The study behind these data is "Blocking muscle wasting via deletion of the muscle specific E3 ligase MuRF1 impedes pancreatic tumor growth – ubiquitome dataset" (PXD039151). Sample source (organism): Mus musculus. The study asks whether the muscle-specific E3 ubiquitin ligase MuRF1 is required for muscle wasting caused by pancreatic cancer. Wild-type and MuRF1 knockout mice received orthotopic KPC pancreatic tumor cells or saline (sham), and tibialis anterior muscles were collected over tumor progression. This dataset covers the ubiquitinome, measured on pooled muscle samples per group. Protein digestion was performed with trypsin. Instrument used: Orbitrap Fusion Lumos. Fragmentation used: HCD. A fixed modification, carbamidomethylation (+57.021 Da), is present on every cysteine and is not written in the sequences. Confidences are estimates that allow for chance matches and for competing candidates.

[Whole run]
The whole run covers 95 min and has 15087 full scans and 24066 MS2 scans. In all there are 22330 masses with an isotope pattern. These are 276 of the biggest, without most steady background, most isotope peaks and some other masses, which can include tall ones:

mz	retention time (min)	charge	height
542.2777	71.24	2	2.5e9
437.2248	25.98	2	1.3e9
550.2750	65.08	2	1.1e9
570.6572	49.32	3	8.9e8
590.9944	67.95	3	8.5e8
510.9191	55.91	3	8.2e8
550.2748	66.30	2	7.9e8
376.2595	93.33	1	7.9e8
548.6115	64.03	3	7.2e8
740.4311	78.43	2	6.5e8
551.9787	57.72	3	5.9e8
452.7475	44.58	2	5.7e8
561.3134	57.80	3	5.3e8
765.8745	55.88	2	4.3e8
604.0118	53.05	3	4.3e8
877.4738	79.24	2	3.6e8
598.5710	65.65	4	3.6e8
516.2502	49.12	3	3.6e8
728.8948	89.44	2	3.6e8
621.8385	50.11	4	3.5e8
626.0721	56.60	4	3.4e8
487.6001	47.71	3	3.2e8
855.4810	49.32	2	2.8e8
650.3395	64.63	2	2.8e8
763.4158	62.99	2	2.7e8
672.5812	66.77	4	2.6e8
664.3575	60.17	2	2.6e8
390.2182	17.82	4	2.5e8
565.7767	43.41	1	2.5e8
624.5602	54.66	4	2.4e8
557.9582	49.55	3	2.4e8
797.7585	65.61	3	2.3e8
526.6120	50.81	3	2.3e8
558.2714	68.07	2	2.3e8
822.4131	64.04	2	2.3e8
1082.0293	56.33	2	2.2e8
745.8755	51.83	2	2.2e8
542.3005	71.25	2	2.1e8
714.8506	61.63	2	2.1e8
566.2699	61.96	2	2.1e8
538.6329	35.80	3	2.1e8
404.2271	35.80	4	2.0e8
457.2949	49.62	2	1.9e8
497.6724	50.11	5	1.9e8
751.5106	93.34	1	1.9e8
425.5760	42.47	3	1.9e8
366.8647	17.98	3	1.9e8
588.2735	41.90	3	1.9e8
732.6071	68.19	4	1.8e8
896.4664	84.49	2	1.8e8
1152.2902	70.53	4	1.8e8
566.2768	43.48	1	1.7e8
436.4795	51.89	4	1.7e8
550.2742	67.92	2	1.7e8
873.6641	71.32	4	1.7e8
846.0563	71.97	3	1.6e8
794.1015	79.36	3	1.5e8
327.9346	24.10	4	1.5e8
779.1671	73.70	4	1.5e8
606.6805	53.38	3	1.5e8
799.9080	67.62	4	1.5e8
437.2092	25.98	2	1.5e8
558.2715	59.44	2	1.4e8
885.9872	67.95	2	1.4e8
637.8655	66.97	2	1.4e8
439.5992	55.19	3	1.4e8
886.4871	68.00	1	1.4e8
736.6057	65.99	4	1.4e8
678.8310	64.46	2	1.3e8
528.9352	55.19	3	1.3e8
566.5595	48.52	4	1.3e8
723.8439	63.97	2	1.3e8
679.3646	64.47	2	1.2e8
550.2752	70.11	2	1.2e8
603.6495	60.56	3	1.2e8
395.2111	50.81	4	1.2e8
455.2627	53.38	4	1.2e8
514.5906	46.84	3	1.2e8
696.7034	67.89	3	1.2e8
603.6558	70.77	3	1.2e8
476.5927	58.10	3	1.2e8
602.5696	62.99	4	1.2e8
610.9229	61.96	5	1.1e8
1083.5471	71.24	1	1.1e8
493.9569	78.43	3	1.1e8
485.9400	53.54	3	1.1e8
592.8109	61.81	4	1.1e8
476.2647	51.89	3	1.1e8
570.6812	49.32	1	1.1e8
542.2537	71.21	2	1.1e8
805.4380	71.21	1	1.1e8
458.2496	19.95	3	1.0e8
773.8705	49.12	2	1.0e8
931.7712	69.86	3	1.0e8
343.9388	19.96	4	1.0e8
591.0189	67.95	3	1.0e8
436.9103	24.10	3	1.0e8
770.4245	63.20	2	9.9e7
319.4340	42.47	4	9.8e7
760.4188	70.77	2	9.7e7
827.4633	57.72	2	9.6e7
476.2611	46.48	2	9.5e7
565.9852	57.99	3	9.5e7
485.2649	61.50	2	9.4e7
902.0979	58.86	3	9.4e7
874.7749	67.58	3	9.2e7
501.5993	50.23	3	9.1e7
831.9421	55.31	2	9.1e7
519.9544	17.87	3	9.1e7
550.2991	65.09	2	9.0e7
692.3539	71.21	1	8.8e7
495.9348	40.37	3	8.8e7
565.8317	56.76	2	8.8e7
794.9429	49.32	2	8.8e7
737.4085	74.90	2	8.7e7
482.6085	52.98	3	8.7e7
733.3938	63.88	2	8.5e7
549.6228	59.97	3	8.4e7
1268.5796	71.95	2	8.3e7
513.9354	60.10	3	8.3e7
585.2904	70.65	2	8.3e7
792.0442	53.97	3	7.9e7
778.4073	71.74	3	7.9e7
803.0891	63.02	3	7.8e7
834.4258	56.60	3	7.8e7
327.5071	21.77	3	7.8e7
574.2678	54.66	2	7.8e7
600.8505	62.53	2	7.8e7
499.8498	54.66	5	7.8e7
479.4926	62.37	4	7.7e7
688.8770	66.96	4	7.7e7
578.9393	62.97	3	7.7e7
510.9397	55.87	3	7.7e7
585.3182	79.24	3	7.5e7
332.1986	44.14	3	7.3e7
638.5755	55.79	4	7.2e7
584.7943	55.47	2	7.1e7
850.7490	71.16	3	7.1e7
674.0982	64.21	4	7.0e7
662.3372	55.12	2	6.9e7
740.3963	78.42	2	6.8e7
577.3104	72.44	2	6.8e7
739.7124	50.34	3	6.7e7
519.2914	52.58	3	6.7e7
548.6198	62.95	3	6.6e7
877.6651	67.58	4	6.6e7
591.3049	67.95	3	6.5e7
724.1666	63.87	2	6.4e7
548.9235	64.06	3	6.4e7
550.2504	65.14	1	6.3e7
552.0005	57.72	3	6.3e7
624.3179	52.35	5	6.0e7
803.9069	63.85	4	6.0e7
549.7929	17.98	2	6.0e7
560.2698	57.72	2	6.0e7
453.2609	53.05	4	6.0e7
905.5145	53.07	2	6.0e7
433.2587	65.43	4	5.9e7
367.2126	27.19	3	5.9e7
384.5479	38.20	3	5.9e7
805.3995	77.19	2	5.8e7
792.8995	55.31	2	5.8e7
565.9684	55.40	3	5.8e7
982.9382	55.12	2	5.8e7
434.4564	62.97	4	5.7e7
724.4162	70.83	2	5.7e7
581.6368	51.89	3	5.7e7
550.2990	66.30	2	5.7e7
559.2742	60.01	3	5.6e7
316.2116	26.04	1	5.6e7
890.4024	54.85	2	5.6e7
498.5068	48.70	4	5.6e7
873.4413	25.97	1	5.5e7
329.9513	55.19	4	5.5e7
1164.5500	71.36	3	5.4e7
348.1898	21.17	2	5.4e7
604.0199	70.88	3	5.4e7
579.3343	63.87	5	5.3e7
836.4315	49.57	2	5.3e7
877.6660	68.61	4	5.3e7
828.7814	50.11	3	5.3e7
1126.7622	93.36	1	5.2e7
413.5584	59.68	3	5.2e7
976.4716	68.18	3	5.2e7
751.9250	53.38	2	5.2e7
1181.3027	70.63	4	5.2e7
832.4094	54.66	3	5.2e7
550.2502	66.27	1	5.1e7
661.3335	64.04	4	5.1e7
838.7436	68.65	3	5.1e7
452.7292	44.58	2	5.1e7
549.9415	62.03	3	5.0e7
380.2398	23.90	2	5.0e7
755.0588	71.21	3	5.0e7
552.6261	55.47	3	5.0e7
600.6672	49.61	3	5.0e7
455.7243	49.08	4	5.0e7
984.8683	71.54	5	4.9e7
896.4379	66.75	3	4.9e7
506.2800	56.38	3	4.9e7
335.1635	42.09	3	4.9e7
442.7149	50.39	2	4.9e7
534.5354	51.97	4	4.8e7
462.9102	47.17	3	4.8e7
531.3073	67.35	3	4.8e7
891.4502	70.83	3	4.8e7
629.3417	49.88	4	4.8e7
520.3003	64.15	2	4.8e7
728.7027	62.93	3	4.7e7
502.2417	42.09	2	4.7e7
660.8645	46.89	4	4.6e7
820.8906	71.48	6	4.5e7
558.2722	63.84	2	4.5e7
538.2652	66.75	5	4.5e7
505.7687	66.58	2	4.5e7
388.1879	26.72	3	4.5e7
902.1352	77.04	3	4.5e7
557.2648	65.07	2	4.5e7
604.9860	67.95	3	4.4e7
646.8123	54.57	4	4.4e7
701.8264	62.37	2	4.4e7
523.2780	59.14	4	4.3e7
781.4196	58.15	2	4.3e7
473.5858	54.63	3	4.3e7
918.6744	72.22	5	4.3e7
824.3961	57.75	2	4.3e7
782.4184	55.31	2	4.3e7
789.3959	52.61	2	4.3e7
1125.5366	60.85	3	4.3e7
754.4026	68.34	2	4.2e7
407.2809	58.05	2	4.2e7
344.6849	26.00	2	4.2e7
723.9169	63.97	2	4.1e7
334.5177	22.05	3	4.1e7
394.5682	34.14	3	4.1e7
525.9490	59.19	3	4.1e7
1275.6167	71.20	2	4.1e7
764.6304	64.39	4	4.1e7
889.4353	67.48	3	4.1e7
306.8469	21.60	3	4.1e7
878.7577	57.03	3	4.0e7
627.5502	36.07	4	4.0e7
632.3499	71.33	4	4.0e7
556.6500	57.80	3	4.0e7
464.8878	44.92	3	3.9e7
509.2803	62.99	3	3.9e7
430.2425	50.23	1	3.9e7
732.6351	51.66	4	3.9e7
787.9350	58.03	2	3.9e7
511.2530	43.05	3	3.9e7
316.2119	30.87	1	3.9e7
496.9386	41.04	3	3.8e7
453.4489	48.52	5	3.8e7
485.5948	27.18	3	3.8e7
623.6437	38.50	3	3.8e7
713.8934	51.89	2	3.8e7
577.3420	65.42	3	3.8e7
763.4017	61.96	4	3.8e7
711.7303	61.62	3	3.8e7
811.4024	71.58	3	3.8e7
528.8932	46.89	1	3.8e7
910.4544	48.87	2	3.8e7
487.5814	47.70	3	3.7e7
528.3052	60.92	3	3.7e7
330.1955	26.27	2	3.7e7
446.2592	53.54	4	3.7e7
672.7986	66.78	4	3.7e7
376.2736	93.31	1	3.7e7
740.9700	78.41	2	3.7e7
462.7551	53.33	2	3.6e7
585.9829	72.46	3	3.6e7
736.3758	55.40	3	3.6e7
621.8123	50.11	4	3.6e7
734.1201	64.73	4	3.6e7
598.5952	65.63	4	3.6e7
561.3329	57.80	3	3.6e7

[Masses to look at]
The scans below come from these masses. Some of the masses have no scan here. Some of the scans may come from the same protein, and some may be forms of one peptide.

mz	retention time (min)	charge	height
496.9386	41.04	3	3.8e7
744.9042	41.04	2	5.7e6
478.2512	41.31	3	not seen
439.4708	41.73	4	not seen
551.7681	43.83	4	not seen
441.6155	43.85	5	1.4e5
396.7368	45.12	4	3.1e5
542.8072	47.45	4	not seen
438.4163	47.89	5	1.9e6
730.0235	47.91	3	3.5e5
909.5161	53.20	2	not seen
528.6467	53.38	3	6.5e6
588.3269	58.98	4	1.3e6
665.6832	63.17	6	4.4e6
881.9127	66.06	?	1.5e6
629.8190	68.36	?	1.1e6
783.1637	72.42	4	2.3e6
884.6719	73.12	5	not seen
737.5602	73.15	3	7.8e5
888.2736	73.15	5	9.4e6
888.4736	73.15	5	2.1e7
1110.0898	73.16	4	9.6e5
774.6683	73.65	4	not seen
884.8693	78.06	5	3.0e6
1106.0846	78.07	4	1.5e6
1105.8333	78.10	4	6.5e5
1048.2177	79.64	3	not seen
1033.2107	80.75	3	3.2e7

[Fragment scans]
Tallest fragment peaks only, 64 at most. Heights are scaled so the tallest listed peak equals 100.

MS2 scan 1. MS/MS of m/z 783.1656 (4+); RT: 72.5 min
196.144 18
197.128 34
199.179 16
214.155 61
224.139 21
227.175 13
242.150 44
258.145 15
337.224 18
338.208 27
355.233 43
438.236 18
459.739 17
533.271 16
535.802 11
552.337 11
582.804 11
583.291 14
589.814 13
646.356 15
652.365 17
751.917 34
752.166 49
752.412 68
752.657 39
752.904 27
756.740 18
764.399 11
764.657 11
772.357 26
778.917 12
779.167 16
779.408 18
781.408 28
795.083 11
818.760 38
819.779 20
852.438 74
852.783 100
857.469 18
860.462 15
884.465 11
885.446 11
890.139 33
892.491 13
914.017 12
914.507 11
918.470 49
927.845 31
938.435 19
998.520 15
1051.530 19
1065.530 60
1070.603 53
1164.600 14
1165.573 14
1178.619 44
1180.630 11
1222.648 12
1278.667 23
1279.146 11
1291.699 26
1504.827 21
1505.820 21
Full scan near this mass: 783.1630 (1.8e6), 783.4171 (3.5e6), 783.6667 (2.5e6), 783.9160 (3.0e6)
Explained peaks:
438.236  y(3)
652.365  y(5)
781.408  y(6)
918.470  y(7)
459.739  y(7)^2
1065.530  y(8)
533.271  y(8)^2
1178.619  y(9)
589.814  y(9)^2
1291.699  y(10)
646.356  y(10)^2
1504.827  y(13)
752.904  y(13)^2
242.150  b(2)
355.233  b(3)
258.145  y(2)-NH3
224.139  b(2)-H2O
337.224  b(3)-H2O
338.208  b(3)-NH3
552.337  b(5)-NH3
852.438  b(8)-H2O
1222.648  b(11)-NH3
214.155  a(2)
778.917  prec-NH3^4
199.179  int LL-CO
227.175  int LL
779.167  prec-NH3^4 13C
1505.820  y(13) 13C
Call: QLLLTADDRVNP[+15.9949]CIGGVILFHETLYQK
How sure: speculative
Source protein: Fructose-bisphosphate aldolase A (Aldoa, P05064), if the peptide is right

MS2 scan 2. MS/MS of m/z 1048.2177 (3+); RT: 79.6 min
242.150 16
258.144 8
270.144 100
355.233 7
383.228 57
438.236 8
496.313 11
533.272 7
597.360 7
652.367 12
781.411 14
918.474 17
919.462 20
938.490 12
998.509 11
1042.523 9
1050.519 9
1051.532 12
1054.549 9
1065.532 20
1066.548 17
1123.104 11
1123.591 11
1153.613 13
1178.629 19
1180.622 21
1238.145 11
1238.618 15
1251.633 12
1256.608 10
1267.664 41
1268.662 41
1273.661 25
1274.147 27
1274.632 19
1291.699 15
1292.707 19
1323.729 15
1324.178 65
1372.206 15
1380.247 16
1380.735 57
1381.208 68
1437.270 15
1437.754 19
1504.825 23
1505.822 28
Explained peaks:
919.462  y(7)
1066.548  y(8)
1292.707  y(10)
1505.822  y(13)
938.490  y(16)^2
1123.104  y(19)^2
1180.622  y(20)^2
1238.145  y(21)^2
1273.661  y(22)^2
1324.178  y(23)^2
1380.735  y(24)^2
1437.270  y(25)^2
270.144  b(2)
383.228  b(3)
496.313  b(4)
597.360  b(5)
1054.549  b(9)
1153.613  b(10)
1267.664  b(11)
258.144  y(2)-H2O
1372.206  y(24)-NH3^2
242.150  a(2)
355.233  a(3)
1042.523  prec-NH3^3
1268.662  b(11) 13C
Call: [+27.9949]-QLLLTADDRVNPCIGGVILFHETLYEK
How sure: good
Source protein: Fructose-bisphosphate aldolase A (Aldoa, P05064) (or a close relative)

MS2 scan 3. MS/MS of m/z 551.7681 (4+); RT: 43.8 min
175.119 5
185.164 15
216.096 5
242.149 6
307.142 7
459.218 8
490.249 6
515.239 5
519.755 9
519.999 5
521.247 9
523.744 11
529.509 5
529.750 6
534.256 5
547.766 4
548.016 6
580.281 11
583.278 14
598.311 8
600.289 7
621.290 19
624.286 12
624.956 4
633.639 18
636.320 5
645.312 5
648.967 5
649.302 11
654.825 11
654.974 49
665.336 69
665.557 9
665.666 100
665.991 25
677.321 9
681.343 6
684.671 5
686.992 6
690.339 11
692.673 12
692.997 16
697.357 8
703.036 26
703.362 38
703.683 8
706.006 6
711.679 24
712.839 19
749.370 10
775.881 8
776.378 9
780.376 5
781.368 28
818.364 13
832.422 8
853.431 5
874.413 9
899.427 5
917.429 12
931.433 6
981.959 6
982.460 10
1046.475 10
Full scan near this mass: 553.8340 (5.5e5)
Explained peaks:
307.142  y(2)
624.286  y(5)
818.364  y(7)
917.429  y(8)
459.218  y(8)^2
1046.475  y(9)
523.744  y(9)^2
580.281  y(10)^2
677.321  y(12)^2
712.839  y(13)^2
781.368  y(14)^2
521.247  y(14)^3
874.413  y(15)^2
583.278  y(15)^3
931.433  y(16)^2
621.290  y(16)^3
981.959  y(17)^2
654.974  y(17)^3
692.673  y(18)^3
519.755  y(18)^4
711.679  y(19)^3
242.149  b(3)
780.376  b(7)
853.431  y(8)-CH4SO
749.370  y(14)-CH4SO^2
899.427  y(16)-CH4SO^2
982.460  y(17)^2 13C
Call: AGLTNWHAGHIEVGHGM[+15.9949]ICK
How sure: firm
Source protein: Histone-lysine N-methyltransferase Smyd1 (Smyd1, P97443)

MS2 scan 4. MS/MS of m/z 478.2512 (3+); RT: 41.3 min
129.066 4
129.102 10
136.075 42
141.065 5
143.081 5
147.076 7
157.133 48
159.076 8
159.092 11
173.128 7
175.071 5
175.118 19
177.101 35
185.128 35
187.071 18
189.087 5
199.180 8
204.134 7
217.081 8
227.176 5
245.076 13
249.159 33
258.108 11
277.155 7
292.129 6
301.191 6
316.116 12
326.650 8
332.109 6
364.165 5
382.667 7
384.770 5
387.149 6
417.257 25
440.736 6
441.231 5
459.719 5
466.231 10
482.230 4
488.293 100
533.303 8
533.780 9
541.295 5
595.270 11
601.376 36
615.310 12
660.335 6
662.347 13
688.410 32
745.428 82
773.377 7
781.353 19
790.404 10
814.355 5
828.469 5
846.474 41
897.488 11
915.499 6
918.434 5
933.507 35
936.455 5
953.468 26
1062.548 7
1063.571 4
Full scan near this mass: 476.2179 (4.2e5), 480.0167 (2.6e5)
Explained peaks:
175.118  y(1)
417.257  y(2)
488.293  y(3)
601.376  y(4)
301.191  y(4)^2
688.410  y(5)
745.428  y(6)
846.474  y(7)
933.507  y(8)
1062.548  y(9)
660.335  y(12)^2
185.128  b(2)
828.469  y(7)-H2O
915.499  y(8)-H2O
814.355  b(9)-H2O
157.133  a(2)
141.065  int TG-H2O
143.081  int AA
159.076  int TG
187.071  int AD
189.087  int ST
217.081  int ES
245.076  int DE
258.108  int AAD
332.109  int DES
387.149  int AADE
Call: LAADESTGSIAK[+114.0429]R
How sure: firm
Source protein: Fructose-bisphosphate aldolase A (Aldoa, P05064)

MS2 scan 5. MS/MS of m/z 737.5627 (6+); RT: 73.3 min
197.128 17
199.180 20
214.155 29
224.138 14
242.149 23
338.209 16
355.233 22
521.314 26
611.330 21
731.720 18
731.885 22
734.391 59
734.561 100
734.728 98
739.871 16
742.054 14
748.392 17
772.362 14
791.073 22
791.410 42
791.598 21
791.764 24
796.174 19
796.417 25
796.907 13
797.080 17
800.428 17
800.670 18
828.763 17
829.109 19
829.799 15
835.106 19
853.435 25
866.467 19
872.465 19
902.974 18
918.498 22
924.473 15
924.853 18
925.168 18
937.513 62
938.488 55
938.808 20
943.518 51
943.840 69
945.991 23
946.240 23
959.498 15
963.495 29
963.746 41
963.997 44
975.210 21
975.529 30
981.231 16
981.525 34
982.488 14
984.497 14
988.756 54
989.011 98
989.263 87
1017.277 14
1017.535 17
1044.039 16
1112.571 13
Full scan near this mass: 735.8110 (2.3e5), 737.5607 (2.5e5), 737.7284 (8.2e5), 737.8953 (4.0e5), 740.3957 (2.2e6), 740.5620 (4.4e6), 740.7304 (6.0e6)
Explained peaks:
521.314  y(9)^2
800.428  y(14)^2
938.488  y(16)^2
989.011  y(17)^2
748.392  y(19)^3
835.106  y(21)^3
943.840  y(25)^3
981.525  y(26)^3
242.149  b(2)
355.233  b(3)
611.330  b(11)^2
739.871  b(13)^2
796.417  b(14)^2
853.435  b(16)^2
902.974  b(17)^2
959.498  b(18)^2
791.410  y(14)-H2O^2
224.138  b(2)-H2O
338.209  b(3)-NH3
214.155  a(2)
734.561  prec-H2O^6
734.728  prec-NH3^6
Call: QLLLTADD[-18.0106]RVNPCIGGVILFHETLYEKADDGRPFPQVIK
How sure: speculative
Lower-ranked matches: QLLLTAD[-18.0106]DRVNPCIGGVILFHETLYEKADDGRPFPQVIK (speculative); QLLLT[-18.0106]ADDRVNPCIGGVILFHETLYEKADDGRPFPQVIK (speculative)
The doubt is over which residue is modified.
Source protein: Fructose-bisphosphate aldolase A (Aldoa, P05064) (or a close relative), if the peptide is right

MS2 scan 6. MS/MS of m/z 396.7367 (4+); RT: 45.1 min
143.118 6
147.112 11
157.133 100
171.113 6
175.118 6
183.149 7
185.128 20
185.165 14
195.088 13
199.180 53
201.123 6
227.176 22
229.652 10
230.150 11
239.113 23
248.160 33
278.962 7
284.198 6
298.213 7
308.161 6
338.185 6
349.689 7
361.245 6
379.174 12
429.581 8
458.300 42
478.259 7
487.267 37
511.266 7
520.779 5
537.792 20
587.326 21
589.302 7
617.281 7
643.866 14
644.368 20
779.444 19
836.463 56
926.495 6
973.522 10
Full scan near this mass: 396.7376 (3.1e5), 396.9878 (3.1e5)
Explained peaks:
147.112  y(1)
248.160  y(2)
361.245  y(3)
458.300  y(4)
229.652  y(4)^2
779.444  y(7)
836.463  y(8)
973.522  y(9)
487.267  y(9)^2
537.792  y(10)^2
587.326  y(11)^2
643.866  y(12)^2
429.581  y(12)^3
185.128  b(2)
298.213  b(3)
230.150  y(2)-H2O
478.259  y(9)-H2O^2
157.133  a(2)
195.088  int HG
199.180  int IL-CO
201.123  int VT
227.176  int IL
239.113  int TH
338.185  int VTH
379.174  int HGPS
644.368  y(12)^2 13C
Call: AILLVTHGPSHPITK
How sure: firm
Source protein: Histone-lysine N-methyltransferase Smyd1 (Smyd1, P97443)

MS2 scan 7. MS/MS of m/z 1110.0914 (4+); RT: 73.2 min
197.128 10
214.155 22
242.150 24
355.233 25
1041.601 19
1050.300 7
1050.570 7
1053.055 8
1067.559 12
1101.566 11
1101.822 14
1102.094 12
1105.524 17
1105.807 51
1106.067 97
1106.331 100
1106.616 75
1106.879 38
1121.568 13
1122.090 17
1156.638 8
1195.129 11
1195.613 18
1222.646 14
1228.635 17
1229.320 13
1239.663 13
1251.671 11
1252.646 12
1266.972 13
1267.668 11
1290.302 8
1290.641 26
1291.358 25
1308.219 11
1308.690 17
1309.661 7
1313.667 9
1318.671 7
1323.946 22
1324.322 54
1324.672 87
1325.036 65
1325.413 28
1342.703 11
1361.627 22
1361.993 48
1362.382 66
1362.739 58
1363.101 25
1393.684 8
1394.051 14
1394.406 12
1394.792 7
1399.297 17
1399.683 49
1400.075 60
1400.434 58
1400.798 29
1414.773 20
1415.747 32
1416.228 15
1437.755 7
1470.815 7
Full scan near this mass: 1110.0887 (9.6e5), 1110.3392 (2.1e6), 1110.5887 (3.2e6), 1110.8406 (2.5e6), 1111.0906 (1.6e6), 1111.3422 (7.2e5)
Explained peaks:
1041.601  y(9)
1156.638  y(10)
1342.703  y(12)
1470.815  y(13)
1053.055  y(18)^2
1121.568  y(19)^2
1195.129  y(20)^2
1251.671  y(21)^2
1308.219  y(22)^2
1414.773  y(25)^2
242.150  b(2)
355.233  b(3)
1239.663  b(11)
1222.646  b(11)-NH3
214.155  a(2)
Call: QLLLTADDRVNPCIGGVILFHETLYQKADDGRPFPQVIK
How sure: good
Source protein: Fructose-bisphosphate aldolase A (Aldoa, P05064)

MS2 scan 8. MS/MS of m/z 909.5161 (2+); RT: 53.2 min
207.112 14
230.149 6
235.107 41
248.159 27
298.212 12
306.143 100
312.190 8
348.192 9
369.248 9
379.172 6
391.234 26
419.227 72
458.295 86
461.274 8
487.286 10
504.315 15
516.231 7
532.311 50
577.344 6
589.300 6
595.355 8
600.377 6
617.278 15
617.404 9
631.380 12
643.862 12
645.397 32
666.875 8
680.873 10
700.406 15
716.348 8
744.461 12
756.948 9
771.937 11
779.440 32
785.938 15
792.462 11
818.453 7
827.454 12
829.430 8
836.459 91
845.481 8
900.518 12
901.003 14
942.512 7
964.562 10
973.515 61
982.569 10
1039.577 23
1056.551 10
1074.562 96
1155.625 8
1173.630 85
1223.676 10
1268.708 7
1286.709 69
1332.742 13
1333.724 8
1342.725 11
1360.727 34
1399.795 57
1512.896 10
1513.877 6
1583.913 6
Relative to scan 6, the neutral mass is about 234.10 Da heavier. Shared peaks include scan 6's y(2), y(4), y(7), y(8), y(9) and y(12)^2. Moved by the same mass: that scan's b(2) to 419.227 (b(4) here), b(3) to 532.311 (b(5) here), y(3) to 595.355 (y(5) here).
Explained peaks:
248.159  y(2)
458.295  y(4)
595.355  y(5)
779.440  y(7)
836.459  y(8)
973.515  y(9)
1074.562  y(10)
1173.630  y(11)
1286.709  y(12)
643.862  y(12)^2
1399.795  y(13)
700.406  y(13)^2
1512.896  y(14)
756.948  y(14)^2
1583.913  y(15)
792.462  y(15)^2
235.107  b(2)
306.143  b(3)
419.227  b(4)
532.311  b(5)
645.397  b(6)
744.461  b(7)
982.569  b(9)
1039.577  b(10)
1223.676  b(12)
1360.727  b(13)
680.873  b(13)^2
785.938  b(15)^2
230.149  y(2)-H2O
577.344  y(5)-H2O
818.453  y(8)-H2O
1056.551  y(10)-H2O
1155.625  y(11)-H2O
1268.708  y(12)-H2O
964.562  b(9)-H2O
1342.725  b(13)-H2O
827.454  b(16)-H2O^2
207.112  a(2)
391.234  a(4)
504.315  a(5)
1332.742  a(13)
900.518  prec-H2O^2
901.003  prec-NH3^2
298.212  int AIL
312.190  int PIT
348.192  int YAI
379.172  int HGPS
461.274  int YAIL
Call: AYAILLVTHGPSHPITK
How sure: firm
Source protein: Histone-lysine N-methyltransferase Smyd1 (Smyd1, P97443)

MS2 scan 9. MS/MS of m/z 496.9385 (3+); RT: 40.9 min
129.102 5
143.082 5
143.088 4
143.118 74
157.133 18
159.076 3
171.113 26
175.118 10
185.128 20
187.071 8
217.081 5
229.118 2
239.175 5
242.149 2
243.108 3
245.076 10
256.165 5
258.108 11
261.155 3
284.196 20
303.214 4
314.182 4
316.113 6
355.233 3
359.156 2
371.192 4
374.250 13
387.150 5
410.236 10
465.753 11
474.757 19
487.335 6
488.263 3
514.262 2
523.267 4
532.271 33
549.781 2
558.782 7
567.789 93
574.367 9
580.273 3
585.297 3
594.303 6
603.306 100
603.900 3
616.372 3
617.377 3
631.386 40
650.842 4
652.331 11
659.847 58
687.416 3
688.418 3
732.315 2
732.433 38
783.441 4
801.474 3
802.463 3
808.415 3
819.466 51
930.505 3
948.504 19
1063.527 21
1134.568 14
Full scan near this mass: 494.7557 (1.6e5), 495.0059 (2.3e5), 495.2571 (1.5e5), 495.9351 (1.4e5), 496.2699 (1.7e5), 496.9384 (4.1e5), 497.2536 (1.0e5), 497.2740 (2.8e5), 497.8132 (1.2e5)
Explained peaks:
175.118  y(1)
303.214  y(2)
374.250  y(3)
487.335  y(4)
574.367  y(5)
631.386  y(6)
732.433  y(7)
819.466  y(8)
410.236  y(8)^2
948.504  y(9)
474.757  y(9)^2
1063.527  y(10)
532.271  y(10)^2
1134.568  y(11)
567.789  y(11)^2
603.306  y(12)^2
659.847  y(13)^2
171.113  b(2)
284.196  b(3)
355.233  b(4)
930.505  y(9)-H2O
465.753  y(9)-H2O^2
523.267  y(10)-H2O^2
558.782  y(11)-H2O^2
594.303  y(12)-H2O^2
650.842  y(13)-H2O^2
652.331  b(7)-H2O
143.118  a(2)
143.082  int AA
157.133  int LA-CO
159.076  int TG
185.128  int LA
187.071  int AD
217.081  int ES
245.076  int DE
256.165  int LAA
258.108  int AAD
316.113  int ADE
371.192  int LAAD
387.150  int AADE
Call: GILAADESTGSIAKR
How sure: firm
Source protein: Fructose-bisphosphate aldolase A (Aldoa, P05064)

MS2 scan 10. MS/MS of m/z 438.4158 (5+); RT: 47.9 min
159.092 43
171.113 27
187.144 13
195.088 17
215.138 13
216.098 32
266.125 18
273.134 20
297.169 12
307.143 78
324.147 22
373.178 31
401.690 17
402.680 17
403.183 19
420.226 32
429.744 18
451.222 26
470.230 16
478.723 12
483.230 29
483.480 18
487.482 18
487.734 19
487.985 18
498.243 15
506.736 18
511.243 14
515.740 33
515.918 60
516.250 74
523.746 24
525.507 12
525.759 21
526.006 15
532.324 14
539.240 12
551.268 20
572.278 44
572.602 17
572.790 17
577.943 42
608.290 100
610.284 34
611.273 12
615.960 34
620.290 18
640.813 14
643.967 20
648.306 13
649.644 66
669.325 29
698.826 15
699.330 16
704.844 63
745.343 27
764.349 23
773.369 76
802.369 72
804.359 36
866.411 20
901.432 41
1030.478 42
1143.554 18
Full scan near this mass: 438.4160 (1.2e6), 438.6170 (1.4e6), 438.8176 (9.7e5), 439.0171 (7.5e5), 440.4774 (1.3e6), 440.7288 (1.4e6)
Compared with scan 3, this peptide measures about 16.00 Da lighter. Recurring here: scan 3's y(2). Shifted by that mass, divided by the ion's charge: that scan's y(5) to 608.290, y(7) to 802.369, y(8) to 901.432, y(8)^2 to 451.222, y(9) to 1030.478.
Explained peaks:
307.143  y(2)
420.226  y(3)
551.268  y(4)
608.290  y(5)
745.343  y(6)
373.178  y(6)^2
802.369  y(7)
401.690  y(7)^2
901.432  y(8)
451.222  y(8)^2
1030.478  y(9)
515.740  y(9)^2
1143.554  y(10)
572.278  y(10)^2
640.813  y(11)^2
669.325  y(12)^2
704.844  y(13)^2
470.230  y(13)^3
773.369  y(14)^2
515.918  y(14)^3
866.411  y(15)^2
577.943  y(15)^3
615.960  y(16)^3
649.644  y(17)^3
506.736  y(9)-H2O^2
171.113  int GL
187.144  int LT-CO
195.088  int GH
215.138  int LT
216.098  int TN
266.125  int HAG
324.147  int WH
403.183  int HAGH
159.092  imm. W
516.250  y(14)^3 13C
Call: AGLTNWHAGHIEVGHGMICK
How sure: firm
Source protein: Histone-lysine N-methyltransferase Smyd1 (Smyd1, P97443)

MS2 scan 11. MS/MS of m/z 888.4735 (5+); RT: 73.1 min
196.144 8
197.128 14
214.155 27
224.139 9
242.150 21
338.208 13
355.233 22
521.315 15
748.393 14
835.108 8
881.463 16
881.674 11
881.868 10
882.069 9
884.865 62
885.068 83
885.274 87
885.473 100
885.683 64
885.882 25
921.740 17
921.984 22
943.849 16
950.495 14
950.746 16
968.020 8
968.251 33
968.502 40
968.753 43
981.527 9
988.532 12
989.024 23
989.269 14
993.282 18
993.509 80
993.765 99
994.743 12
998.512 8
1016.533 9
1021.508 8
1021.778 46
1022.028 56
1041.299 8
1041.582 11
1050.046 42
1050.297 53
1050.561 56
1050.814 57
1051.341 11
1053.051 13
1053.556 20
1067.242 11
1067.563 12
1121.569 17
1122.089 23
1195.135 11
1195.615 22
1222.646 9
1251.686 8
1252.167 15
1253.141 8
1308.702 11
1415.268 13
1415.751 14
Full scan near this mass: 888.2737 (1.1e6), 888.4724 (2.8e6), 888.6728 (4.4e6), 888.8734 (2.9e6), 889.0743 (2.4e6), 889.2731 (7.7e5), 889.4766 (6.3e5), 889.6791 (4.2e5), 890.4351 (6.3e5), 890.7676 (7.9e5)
Explained peaks:
521.315  y(9)^2
989.024  y(17)^2
1053.556  y(18)^2
1122.089  y(19)^2
748.393  y(19)^3
1195.615  y(20)^2
1252.167  y(21)^2
835.108  y(21)^3
1308.702  y(22)^2
1415.268  y(25)^2
943.849  y(25)^3
981.527  y(26)^3
1067.242  y(28)^3
242.150  b(2)
355.233  b(3)
968.502  b(18)^2
224.139  b(2)-H2O
338.208  b(3)-NH3
1222.646  b(11)-NH3
1016.533  b(19)-NH3^2
214.155  a(2)
884.865  prec-H2O^5
885.068  prec-NH3^5
885.274  prec-NH3^5 13C
885.473  prec-NH3^5 13C2
Call: QLLLTADDRVNPCIGGVILFHETLYEKADDGRPFPQVIK
How sure: good
Source protein: Fructose-bisphosphate aldolase A (Aldoa, P05064) (or a close relative)

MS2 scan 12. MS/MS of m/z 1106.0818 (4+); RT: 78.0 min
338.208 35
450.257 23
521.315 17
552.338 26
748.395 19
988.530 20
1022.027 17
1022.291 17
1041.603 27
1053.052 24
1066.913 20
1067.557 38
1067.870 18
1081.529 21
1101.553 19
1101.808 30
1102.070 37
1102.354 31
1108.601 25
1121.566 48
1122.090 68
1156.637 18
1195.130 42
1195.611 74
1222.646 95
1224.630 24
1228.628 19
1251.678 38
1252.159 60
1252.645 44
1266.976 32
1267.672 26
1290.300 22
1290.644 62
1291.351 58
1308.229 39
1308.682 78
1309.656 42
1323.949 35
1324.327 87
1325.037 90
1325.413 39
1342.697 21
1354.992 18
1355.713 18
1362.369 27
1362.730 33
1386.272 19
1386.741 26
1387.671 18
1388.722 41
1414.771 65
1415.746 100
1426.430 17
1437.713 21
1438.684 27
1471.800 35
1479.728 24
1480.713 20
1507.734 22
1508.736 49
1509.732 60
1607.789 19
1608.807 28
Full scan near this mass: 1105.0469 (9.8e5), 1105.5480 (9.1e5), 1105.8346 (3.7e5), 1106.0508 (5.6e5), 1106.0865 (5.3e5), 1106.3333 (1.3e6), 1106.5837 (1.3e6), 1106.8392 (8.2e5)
Relative to scan 11, the neutral mass is about 17.03 Da lighter. The peaks in common include scan 11's y(9)^2, y(19)^2, y(19)^3, y(20)^2, y(21)^2 and y(22)^2. Shifted by that mass: that scan's b(3) to 338.208.
Explained peaks:
1041.603  y(9)
521.315  y(9)^2
1156.637  y(10)
1342.697  y(12)
1122.090  y(19)^2
748.395  y(19)^3
1195.611  y(20)^2
1252.159  y(21)^2
1308.682  y(22)^2
1386.741  y(24)^2
1471.800  y(26)^2
1228.628  y(32)^3
1266.976  y(33)^3
1290.644  y(34)^3
1324.327  y(35)^3
338.208  b(3)
552.338  b(5)
1108.601  b(10)
1222.646  b(11)
1479.728  b(13)
1354.992  b(36)^3
1101.808  prec-NH3^4
Call: [-17.0265]-QLLLTADDRVNPCIGGVILFHETLYEKADDGRPFPQVIK
How sure: good
Source protein: Fructose-bisphosphate aldolase A (Aldoa, P05064) (or a close relative)

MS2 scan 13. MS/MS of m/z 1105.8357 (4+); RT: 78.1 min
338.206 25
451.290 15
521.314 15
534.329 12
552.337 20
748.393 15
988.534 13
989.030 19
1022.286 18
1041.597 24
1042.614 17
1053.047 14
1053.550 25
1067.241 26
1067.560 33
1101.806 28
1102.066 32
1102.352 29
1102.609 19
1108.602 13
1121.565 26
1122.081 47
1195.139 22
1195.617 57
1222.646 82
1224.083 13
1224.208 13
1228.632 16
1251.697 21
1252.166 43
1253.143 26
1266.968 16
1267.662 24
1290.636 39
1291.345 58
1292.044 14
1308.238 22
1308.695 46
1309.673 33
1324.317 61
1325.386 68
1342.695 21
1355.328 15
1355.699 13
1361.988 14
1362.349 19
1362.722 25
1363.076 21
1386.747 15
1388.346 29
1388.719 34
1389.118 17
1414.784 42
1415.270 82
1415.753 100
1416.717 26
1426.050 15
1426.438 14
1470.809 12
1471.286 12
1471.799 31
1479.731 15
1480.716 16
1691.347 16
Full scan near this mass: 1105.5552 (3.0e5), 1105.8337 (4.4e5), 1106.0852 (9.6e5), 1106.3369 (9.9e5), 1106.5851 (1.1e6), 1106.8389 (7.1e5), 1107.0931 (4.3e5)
Compared with scan 7, the neutral mass is about 17.02 Da lighter. Recurring here: scan 7's y(12), y(13), y(18)^2, y(19)^2, y(20)^2 and y(25)^2. Shifted by that mass: that scan's b(3) to 338.206, b(11) to 1222.646.
Explained peaks:
521.314  y(9)^2
1342.695  y(12)
1470.809  y(13)
988.534  y(17)^2
1053.047  y(18)^2
1121.565  y(19)^2
1195.139  y(20)^2
1414.784  y(25)^2
1471.286  y(26)^2
338.206  b(3)
451.290  b(4)
552.337  b(5)
1108.602  b(10)
1222.646  b(11)
1479.731  b(13)
534.329  b(5)-H2O
989.030  y(17)^2 13C
1053.550  y(18)^2 13C
1471.799  y(26)^2 13C
Call: [-17.0265]-QLLLTADDRVNPCIGGVILFHETLYQKADDGRPFPQVIK
How sure: good
Source protein: Fructose-bisphosphate aldolase A (Aldoa, P05064)

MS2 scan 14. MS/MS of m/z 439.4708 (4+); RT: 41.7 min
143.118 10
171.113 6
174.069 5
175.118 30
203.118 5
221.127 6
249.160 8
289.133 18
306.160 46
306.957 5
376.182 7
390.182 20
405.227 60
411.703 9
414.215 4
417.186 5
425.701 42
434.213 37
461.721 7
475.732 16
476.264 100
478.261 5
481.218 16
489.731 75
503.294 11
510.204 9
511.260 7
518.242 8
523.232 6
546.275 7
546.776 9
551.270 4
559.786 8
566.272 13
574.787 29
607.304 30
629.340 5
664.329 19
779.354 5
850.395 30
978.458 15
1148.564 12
Explained peaks:
175.118  y(1)
306.160  y(2)
405.227  y(3)
203.118  y(3)^2
476.264  y(4)
607.304  y(5)
664.329  y(6)
414.215  b(3)
551.270  b(4)
779.354  b(6)
390.182  b(6)^2
850.395  b(7)
425.701  b(7)^2
978.458  b(8)
489.731  b(8)^2
546.275  b(9)^2
1148.564  b(10)
574.787  b(10)^2
289.133  y(2)-NH3
417.186  b(7)-NH3^2
481.218  b(8)-NH3^2
566.272  b(10)-NH3^2
249.160  a(2)
143.118  int LG-CO
171.113  int LG
546.776  b(9)^2 13C
Call: LYHHNNAQLGMAVMR
How sure: firm
Source protein: Histone-lysine N-methyltransferase Smyd1 (Smyd1, P97443)

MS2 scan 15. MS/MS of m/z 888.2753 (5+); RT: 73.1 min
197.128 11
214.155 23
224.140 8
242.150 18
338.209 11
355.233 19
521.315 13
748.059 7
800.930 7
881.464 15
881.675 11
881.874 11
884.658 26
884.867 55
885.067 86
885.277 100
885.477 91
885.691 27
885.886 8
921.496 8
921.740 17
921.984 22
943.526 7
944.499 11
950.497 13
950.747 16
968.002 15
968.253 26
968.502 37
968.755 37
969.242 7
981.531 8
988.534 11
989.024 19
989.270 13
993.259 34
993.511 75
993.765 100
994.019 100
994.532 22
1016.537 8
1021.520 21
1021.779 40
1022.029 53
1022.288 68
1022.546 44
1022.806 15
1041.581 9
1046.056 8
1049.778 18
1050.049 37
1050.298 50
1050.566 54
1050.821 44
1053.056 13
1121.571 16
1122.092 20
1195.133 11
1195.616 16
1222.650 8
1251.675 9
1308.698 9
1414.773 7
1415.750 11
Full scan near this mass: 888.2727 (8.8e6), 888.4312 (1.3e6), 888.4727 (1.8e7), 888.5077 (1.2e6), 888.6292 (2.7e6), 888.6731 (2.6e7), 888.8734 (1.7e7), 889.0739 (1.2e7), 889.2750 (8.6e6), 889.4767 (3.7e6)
The same neutral mass as scan 7, in a different charge state and at about the same time. Recurring here: scan 7's b(2), b(3), y(18)^2, y(19)^2, y(20)^2, y(21)^2 and y(25)^2.
Explained peaks:
521.315  y(9)^2
881.464  y(15)^2
988.534  y(17)^2
1053.056  y(18)^2
1121.571  y(19)^2
748.059  y(19)^3
1195.133  y(20)^2
1251.675  y(21)^2
1414.773  y(25)^2
943.526  y(25)^3
242.150  b(2)
355.233  b(3)
968.502  b(18)^2
224.140  b(2)-H2O
338.209  b(3)-NH3
1222.650  b(11)-NH3
1016.537  b(19)-NH3^2
214.155  a(2)
884.658  prec-H2O^5
884.867  prec-NH3^5
885.067  prec-NH3^5 13C
Call: QLLLTADDRVNPCIGGVILFHETLYQKADDGRPFPQVIK
How sure: good
Source protein: Fructose-bisphosphate aldolase A (Aldoa, P05064)

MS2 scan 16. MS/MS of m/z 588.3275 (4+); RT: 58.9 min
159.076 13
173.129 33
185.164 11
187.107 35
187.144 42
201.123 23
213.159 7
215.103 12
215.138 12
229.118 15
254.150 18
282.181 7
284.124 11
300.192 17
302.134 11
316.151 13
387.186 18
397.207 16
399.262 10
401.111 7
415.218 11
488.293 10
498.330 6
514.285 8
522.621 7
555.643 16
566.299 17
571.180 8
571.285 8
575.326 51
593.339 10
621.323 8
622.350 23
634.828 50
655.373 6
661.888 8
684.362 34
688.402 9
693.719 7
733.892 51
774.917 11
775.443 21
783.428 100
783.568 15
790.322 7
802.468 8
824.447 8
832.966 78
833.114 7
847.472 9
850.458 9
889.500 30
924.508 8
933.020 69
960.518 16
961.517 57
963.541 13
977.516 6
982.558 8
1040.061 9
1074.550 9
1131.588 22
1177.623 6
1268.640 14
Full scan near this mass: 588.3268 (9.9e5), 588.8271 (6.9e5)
Explained peaks:
488.293  y(4)
575.326  y(5)
688.402  y(6)
802.468  y(7)
889.500  y(8)
960.518  y(9)
1074.550  y(11)
1131.588  y(12)
566.299  y(12)^2
1268.640  y(13)
634.828  y(13)^2
684.362  y(14)^2
733.892  y(15)^2
783.428  y(16)^2
522.621  y(16)^3
832.966  y(17)^2
555.643  y(17)^3
593.339  y(18)^3
933.020  y(19)^2
622.350  y(19)^3
982.558  y(20)^2
655.373  y(20)^3
1040.061  y(21)^2
693.719  y(21)^3
159.076  b(2)
387.186  b(4)
774.917  b(17)^2
824.447  y(17)-NH3^2
924.508  y(19)-NH3^2
254.150  b(3)-H2O
173.129  int SI-CO
185.164  int LV-CO
187.107  int VS
201.123  int SI
213.159  int LV
215.103  int DV
229.118  int ID
282.181  int VSL-H2O
284.124  int DVS-H2O
300.192  int VSL
302.134  int DVS
316.151  int SID
399.262  int VSLV
415.218  int SIDV
Call: ASIDVSLVVVVHGGGASNISANRK
How sure: firm
Source protein: Isoaspartyl peptidase/L-asparaginase (Asrgl1, Q8C0M9)

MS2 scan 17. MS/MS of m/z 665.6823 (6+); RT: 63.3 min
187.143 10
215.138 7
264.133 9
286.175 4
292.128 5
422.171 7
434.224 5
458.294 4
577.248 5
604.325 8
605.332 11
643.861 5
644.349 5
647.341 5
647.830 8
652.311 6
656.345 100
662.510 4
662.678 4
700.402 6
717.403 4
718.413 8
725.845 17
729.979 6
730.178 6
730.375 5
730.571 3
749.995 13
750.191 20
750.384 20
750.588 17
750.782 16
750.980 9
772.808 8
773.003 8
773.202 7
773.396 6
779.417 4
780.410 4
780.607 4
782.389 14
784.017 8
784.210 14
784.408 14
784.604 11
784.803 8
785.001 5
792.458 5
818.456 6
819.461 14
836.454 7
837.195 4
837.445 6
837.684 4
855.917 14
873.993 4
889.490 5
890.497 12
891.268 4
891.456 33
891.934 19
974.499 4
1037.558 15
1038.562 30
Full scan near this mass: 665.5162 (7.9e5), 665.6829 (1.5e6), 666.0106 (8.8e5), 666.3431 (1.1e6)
Relative to scan 8, this peptide measures about 2171.03 Da heavier. Recurring here: that scan's y(4), y(8), y(12)^2, y(13)^2 and y(15)^2.
Explained peaks:
458.294  y(4)
836.454  y(8)
643.861  y(12)^2
700.402  y(13)^2
792.458  y(15)^2
873.993  y(16)^2
215.138  b(2)
652.311  b(5)
187.143  a(2)
662.678  prec-H2O^6
Call: LTNWHAGHIEVGHGM[+15.9949]ICK[+114.0429]AYAILLVTHGPSHPITK
How sure: tentative
Source protein: Histone-lysine N-methyltransferase Smyd1 (Smyd1, P97443), if the peptide is right

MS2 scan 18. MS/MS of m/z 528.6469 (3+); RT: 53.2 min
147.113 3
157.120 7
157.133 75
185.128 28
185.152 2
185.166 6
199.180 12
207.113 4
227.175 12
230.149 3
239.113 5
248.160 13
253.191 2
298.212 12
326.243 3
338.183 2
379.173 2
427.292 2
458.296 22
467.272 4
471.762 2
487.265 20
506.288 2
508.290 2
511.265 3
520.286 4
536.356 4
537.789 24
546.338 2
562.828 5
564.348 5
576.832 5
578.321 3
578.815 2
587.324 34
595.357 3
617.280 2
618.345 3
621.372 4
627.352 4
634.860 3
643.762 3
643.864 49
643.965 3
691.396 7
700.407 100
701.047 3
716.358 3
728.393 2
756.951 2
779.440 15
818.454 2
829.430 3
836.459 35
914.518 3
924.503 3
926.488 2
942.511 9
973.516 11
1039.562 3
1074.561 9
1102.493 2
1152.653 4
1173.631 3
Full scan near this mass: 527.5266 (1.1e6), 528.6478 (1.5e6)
Same neutral mass as scan 6, in a different charge state, but 8 min later. The peaks in common include that scan's y(4), y(7), y(8), y(9), y(9)^2, y(10)^2, y(11)^2 and y(12)^2.
Explained peaks:
147.113  y(1)
248.160  y(2)
458.296  y(4)
595.357  y(5)
779.440  y(7)
836.459  y(8)
973.516  y(9)
487.265  y(9)^2
1074.561  y(10)
537.789  y(10)^2
1173.631  y(11)
587.324  y(11)^2
643.864  y(12)^2
700.407  y(13)^2
467.272  y(13)^3
756.951  y(14)^2
185.128  b(2)
298.212  b(3)
230.149  y(2)-H2O
578.321  y(5)-NH3
818.454  y(8)-H2O
578.815  y(11)-NH3^2
634.860  y(12)-H2O^2
691.396  y(13)-H2O^2
157.133  a(2)
199.180  int IL-CO
227.175  int IL
239.113  int TH
326.243  int LLV
338.183  int VTH
379.173  int HGPS
427.292  int LLVT
Call: AILLVTHGPSHPITK
How sure: firm
Source protein: Histone-lysine N-methyltransferase Smyd1 (Smyd1, P97443)

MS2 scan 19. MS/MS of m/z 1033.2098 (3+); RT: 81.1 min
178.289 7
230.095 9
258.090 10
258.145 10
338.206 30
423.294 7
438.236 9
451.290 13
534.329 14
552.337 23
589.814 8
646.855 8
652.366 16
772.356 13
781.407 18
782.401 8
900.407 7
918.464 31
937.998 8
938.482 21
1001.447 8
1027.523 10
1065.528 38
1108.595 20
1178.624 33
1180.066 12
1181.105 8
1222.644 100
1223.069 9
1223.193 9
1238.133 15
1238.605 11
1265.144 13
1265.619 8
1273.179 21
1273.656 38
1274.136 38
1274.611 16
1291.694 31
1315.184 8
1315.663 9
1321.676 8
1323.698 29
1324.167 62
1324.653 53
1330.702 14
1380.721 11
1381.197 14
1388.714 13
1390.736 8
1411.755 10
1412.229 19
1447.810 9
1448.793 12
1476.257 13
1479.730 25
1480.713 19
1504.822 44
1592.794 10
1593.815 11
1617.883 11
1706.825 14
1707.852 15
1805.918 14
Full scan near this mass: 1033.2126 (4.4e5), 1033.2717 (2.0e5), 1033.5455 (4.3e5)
Against scan 12, the neutral mass is about 1323.69 Da lighter. Recurring here: scan 12's b(3), b(5), b(10), b(11) and b(13).
Explained peaks:
782.401  y(6)
646.855  y(10)^2
1448.793  y(12)
938.482  y(16)^2
1238.133  y(21)^2
1324.167  y(23)^2
1380.721  y(24)^2
338.206  b(3)
451.290  b(4)
552.337  b(5)
1108.595  b(10)
1222.644  b(11)
1479.730  b(13)
1592.794  b(14)
1706.825  b(16)
1805.918  b(17)
1273.656  b(23)^2
1411.755  b(25)^2
1476.257  b(26)^2
258.145  y(2)-H2O
1315.663  y(23)-NH3^2
534.329  b(5)-H2O
1265.144  b(23)-NH3^2
1321.676  b(24)-NH3^2
423.294  a(4)
1027.523  prec-NH3^3
230.095  int PC-CO
258.090  int PC
Call: [-17.0265]-QLLLTADDRVNPCIGGVILFHETLYEK
How sure: firm
Source protein: Fructose-bisphosphate aldolase A (Aldoa, P05064) (or a close relative)

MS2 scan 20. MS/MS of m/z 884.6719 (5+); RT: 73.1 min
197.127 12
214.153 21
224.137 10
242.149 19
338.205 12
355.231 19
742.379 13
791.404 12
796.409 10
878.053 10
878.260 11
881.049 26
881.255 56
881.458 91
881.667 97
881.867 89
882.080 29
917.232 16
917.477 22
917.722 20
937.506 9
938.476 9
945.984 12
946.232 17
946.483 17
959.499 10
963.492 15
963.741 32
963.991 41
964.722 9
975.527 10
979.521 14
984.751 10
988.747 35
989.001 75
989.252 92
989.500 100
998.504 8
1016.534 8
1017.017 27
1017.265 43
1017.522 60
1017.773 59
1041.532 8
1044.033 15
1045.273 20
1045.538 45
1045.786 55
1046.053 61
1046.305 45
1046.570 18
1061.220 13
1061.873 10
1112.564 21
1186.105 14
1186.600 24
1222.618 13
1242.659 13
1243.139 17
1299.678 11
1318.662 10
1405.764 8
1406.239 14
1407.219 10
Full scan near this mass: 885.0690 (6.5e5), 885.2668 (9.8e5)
Explained peaks:
881.458  y(15)^2
979.521  y(17)^2
1044.033  y(18)^2
1112.564  y(19)^2
1186.105  y(20)^2
1242.659  y(21)^2
1405.764  y(25)^2
937.506  y(25)^3
242.149  b(2)
355.231  b(3)
791.404  y(14)-NH3^2
224.137  b(2)-H2O
338.205  b(3)-NH3
796.409  b(14)-H2O^2
959.499  b(18)-H2O^2
1016.534  b(19)-NH3^2
1222.618  b(22)-H2O^2
214.153  a(2)
881.049  prec-H2O^5
881.255  prec-NH3^5
1186.600  y(20)^2 13C
Call: QLLLTADDRVNPCIGGVILFHET[-18.0106]LYQKADDGRPFPQVIK
How sure: speculative
Source protein: Fructose-bisphosphate aldolase A (Aldoa, P05064), if the peptide is right

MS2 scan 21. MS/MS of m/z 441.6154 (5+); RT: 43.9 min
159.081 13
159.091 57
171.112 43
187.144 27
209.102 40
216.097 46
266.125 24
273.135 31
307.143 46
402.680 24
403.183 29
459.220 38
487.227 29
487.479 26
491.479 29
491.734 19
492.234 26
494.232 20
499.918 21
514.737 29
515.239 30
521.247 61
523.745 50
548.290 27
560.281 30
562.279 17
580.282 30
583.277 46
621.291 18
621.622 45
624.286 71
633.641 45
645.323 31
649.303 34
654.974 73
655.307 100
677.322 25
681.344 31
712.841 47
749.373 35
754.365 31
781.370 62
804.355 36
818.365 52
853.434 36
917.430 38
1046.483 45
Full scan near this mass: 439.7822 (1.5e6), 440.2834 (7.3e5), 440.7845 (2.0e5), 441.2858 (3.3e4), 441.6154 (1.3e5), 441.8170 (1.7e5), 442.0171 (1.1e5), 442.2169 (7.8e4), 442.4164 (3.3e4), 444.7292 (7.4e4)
The same neutral mass as scan 3, at another charge and at about the same time. Shared peaks include scan 3's y(10)^2, y(12)^2, y(13)^2, y(14)^2, y(14)^3, y(15)^3, y(16)^3 and y(17)^3.
Explained peaks:
307.143  y(2)
624.286  y(5)
818.365  y(7)
917.430  y(8)
459.220  y(8)^2
1046.483  y(9)
523.745  y(9)^2
580.282  y(10)^2
677.322  y(12)^2
712.841  y(13)^2
781.370  y(14)^2
521.247  y(14)^3
583.277  y(15)^3
621.291  y(16)^3
654.974  y(17)^3
754.365  y(7)-CH4SO
853.434  y(8)-CH4SO
645.323  y(12)-CH4SO^2
749.373  y(14)-CH4SO^2
514.737  b(10)-NH3^2
171.112  int GL
209.102  int HA
216.097  int TN
266.125  int HAG
403.183  int HAGH
159.091  imm. W
515.239  b(10)-NH3^2 13C
655.307  y(17)^3 13C
Call: AGLTNWHAGHIEVGHGM[+15.9949]ICK
How sure: firm
Source protein: Histone-lysine N-methyltransferase Smyd1 (Smyd1, P97443)

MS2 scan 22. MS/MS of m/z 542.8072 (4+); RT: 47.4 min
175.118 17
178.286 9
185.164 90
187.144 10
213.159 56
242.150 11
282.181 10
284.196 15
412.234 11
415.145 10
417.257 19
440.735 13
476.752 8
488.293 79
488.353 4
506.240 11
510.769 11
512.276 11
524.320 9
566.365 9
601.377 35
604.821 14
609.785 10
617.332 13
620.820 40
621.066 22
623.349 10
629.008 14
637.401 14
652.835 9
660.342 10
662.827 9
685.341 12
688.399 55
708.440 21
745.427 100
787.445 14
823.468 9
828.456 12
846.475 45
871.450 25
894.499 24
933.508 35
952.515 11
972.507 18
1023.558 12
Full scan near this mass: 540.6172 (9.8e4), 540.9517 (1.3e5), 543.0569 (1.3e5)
Compared with scan 4, the neutral mass is about 735.47 Da heavier. Shared peaks include scan 4's y(1), y(2), y(3), y(4), y(6), y(7) and y(8).
Explained peaks:
175.118  y(1)
417.257  y(2)
488.293  y(3)
601.377  y(4)
745.427  y(6)
846.475  y(7)
933.508  y(8)
629.008  y(18)^3
213.159  b(2)
284.196  b(3)
566.365  b(6)
185.164  a(2)
Call: IVAPGKGILAADESTGSIAK[+114.0429]R
How sure: firm
Source protein: Fructose-bisphosphate aldolase A (Aldoa, P05064)

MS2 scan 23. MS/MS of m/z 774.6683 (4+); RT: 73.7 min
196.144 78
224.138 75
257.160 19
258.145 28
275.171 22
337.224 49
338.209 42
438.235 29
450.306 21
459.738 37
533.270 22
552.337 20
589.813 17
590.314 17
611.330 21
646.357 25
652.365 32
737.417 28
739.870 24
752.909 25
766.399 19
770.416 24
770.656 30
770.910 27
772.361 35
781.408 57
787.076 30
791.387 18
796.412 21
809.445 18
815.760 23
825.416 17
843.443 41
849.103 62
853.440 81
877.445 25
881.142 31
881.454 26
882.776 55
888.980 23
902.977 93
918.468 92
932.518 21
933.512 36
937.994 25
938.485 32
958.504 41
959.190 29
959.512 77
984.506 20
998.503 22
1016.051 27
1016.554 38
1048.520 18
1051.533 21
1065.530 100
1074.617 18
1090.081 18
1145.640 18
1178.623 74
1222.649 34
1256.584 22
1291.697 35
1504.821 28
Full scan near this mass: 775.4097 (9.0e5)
Explained peaks:
275.171  y(2)
438.235  y(3)
652.365  y(5)
781.408  y(6)
918.468  y(7)
459.738  y(7)^2
1065.530  y(8)
533.270  y(8)^2
1178.623  y(9)
589.813  y(9)^2
1291.697  y(10)
646.357  y(10)^2
1504.821  y(13)
752.909  y(13)^2
809.445  y(14)^2
937.994  y(16)^2
611.330  b(11)^2
739.870  b(13)^2
796.412  b(14)^2
853.440  b(16)^2
902.977  b(17)^2
959.512  b(18)^2
1016.051  b(19)^2
1222.649  b(22)^2
849.103  b(23)^3
257.160  y(2)-H2O
258.145  y(2)-NH3
1048.520  y(8)-NH3
224.138  b(2)-H2O
337.224  b(3)-H2O
338.209  b(3)-NH3
450.306  b(4)-H2O
552.337  b(5)-NH3
737.417  b(7)-H2O
770.416  prec-NH3^4
590.314  y(9)^2 13C
1016.554  b(19)^2 13C
Call: QLLLTADD[-18.0106]RVNPCIGGVILFHETLYQK
How sure: tentative
Lower-ranked matches: QLLLTAD[-18.0106]DRVNPCIGGVILFHETLYQK (speculative)
The doubt is over which residue is modified.
Source protein: Fructose-bisphosphate aldolase A (Aldoa, P05064)

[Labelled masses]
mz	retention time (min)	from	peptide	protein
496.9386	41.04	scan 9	GILAADESTGSIAKR	Aldoa
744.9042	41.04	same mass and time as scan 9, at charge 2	GILAADESTGSIAKR	Aldoa
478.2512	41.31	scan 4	LAADESTGSIAK[+114.0429]R	Aldoa
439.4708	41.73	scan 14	LYHHNNAQLGMAVMR	Smyd1
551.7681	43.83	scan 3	AGLTNWHAGHIEVGHGM[+15.9949]ICK	Smyd1
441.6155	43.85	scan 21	AGLTNWHAGHIEVGHGM[+15.9949]ICK	Smyd1
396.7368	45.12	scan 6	AILLVTHGPSHPITK	Smyd1
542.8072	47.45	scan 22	IVAPGKGILAADESTGSIAK[+114.0429]R	Aldoa
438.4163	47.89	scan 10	AGLTNWHAGHIEVGHGMICK	Smyd1
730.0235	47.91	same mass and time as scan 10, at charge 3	AGLTNWHAGHIEVGHGMICK	Smyd1
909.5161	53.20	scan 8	AYAILLVTHGPSHPITK	Smyd1
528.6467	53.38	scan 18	AILLVTHGPSHPITK	Smyd1
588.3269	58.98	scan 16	ASIDVSLVVVVHGGGASNISANRK	Asrgl1
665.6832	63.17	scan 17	LTNWHAGHIEVGHGM[+15.9949]ICK[+114.0429]AYAILLVTHGPSHPITK (uncertain)	Smyd1, if the peptide is right
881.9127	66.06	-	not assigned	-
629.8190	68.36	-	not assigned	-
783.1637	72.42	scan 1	QLLLTADDRVNP[+15.9949]CIGGVILFHETLYQK (only a guess)	Aldoa, if the peptide is right
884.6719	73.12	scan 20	QLLLTADDRVNPCIGGVILFHET[-18.0106]LYQKADDGRPFPQVIK (only a guess)	Aldoa, if the peptide is right
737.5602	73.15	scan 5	QLLLTADD[-18.0106]RVNPCIGGVILFHETLYEKADDGRPFPQVIK (only a guess)	Aldoa (or a close relative), if the peptide is right
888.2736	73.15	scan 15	QLLLTADDRVNPCIGGVILFHETLYQKADDGRPFPQVIK	Aldoa
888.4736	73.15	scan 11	QLLLTADDRVNPCIGGVILFHETLYEKADDGRPFPQVIK	Aldoa (or a close relative)
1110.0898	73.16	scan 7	QLLLTADDRVNPCIGGVILFHETLYQKADDGRPFPQVIK	Aldoa
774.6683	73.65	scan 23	QLLLTADD[-18.0106]RVNPCIGGVILFHETLYQK (site uncertain)	Aldoa
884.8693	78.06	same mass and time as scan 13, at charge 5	[-17.0265]-QLLLTADDRVNPCIGGVILFHETLYQKADDGRPFPQVIK	Aldoa
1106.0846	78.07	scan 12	[-17.0265]-QLLLTADDRVNPCIGGVILFHETLYEKADDGRPFPQVIK	Aldoa (or a close relative)
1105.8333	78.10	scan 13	[-17.0265]-QLLLTADDRVNPCIGGVILFHETLYQKADDGRPFPQVIK	Aldoa
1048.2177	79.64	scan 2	[+27.9949]-QLLLTADDRVNPCIGGVILFHETLYEK	Aldoa (or a close relative)
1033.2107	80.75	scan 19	[-17.0265]-QLLLTADDRVNPCIGGVILFHETLYEK	Aldoa (or a close relative)

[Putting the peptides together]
- Scans 2, 4, 7, 9, 11, 12, 13, 15, 19, 22 and 23: 7 peptides of Fructose-bisphosphate aldolase A (Aldoa, P05064). These scans cover residues 23-43 and 61-99 of its 364 residues. 2 of the peptides could also come from a close relative. Scans 1, 5 and 20 may belong here too.
- Scans 3, 6, 8, 10, 14, 18 and 21: 4 peptides of Histone-lysine N-methyltransferase Smyd1 (Smyd1, P97443). These scans cover residues 384-435 of its 490 residues. Scan 17 may belong here too.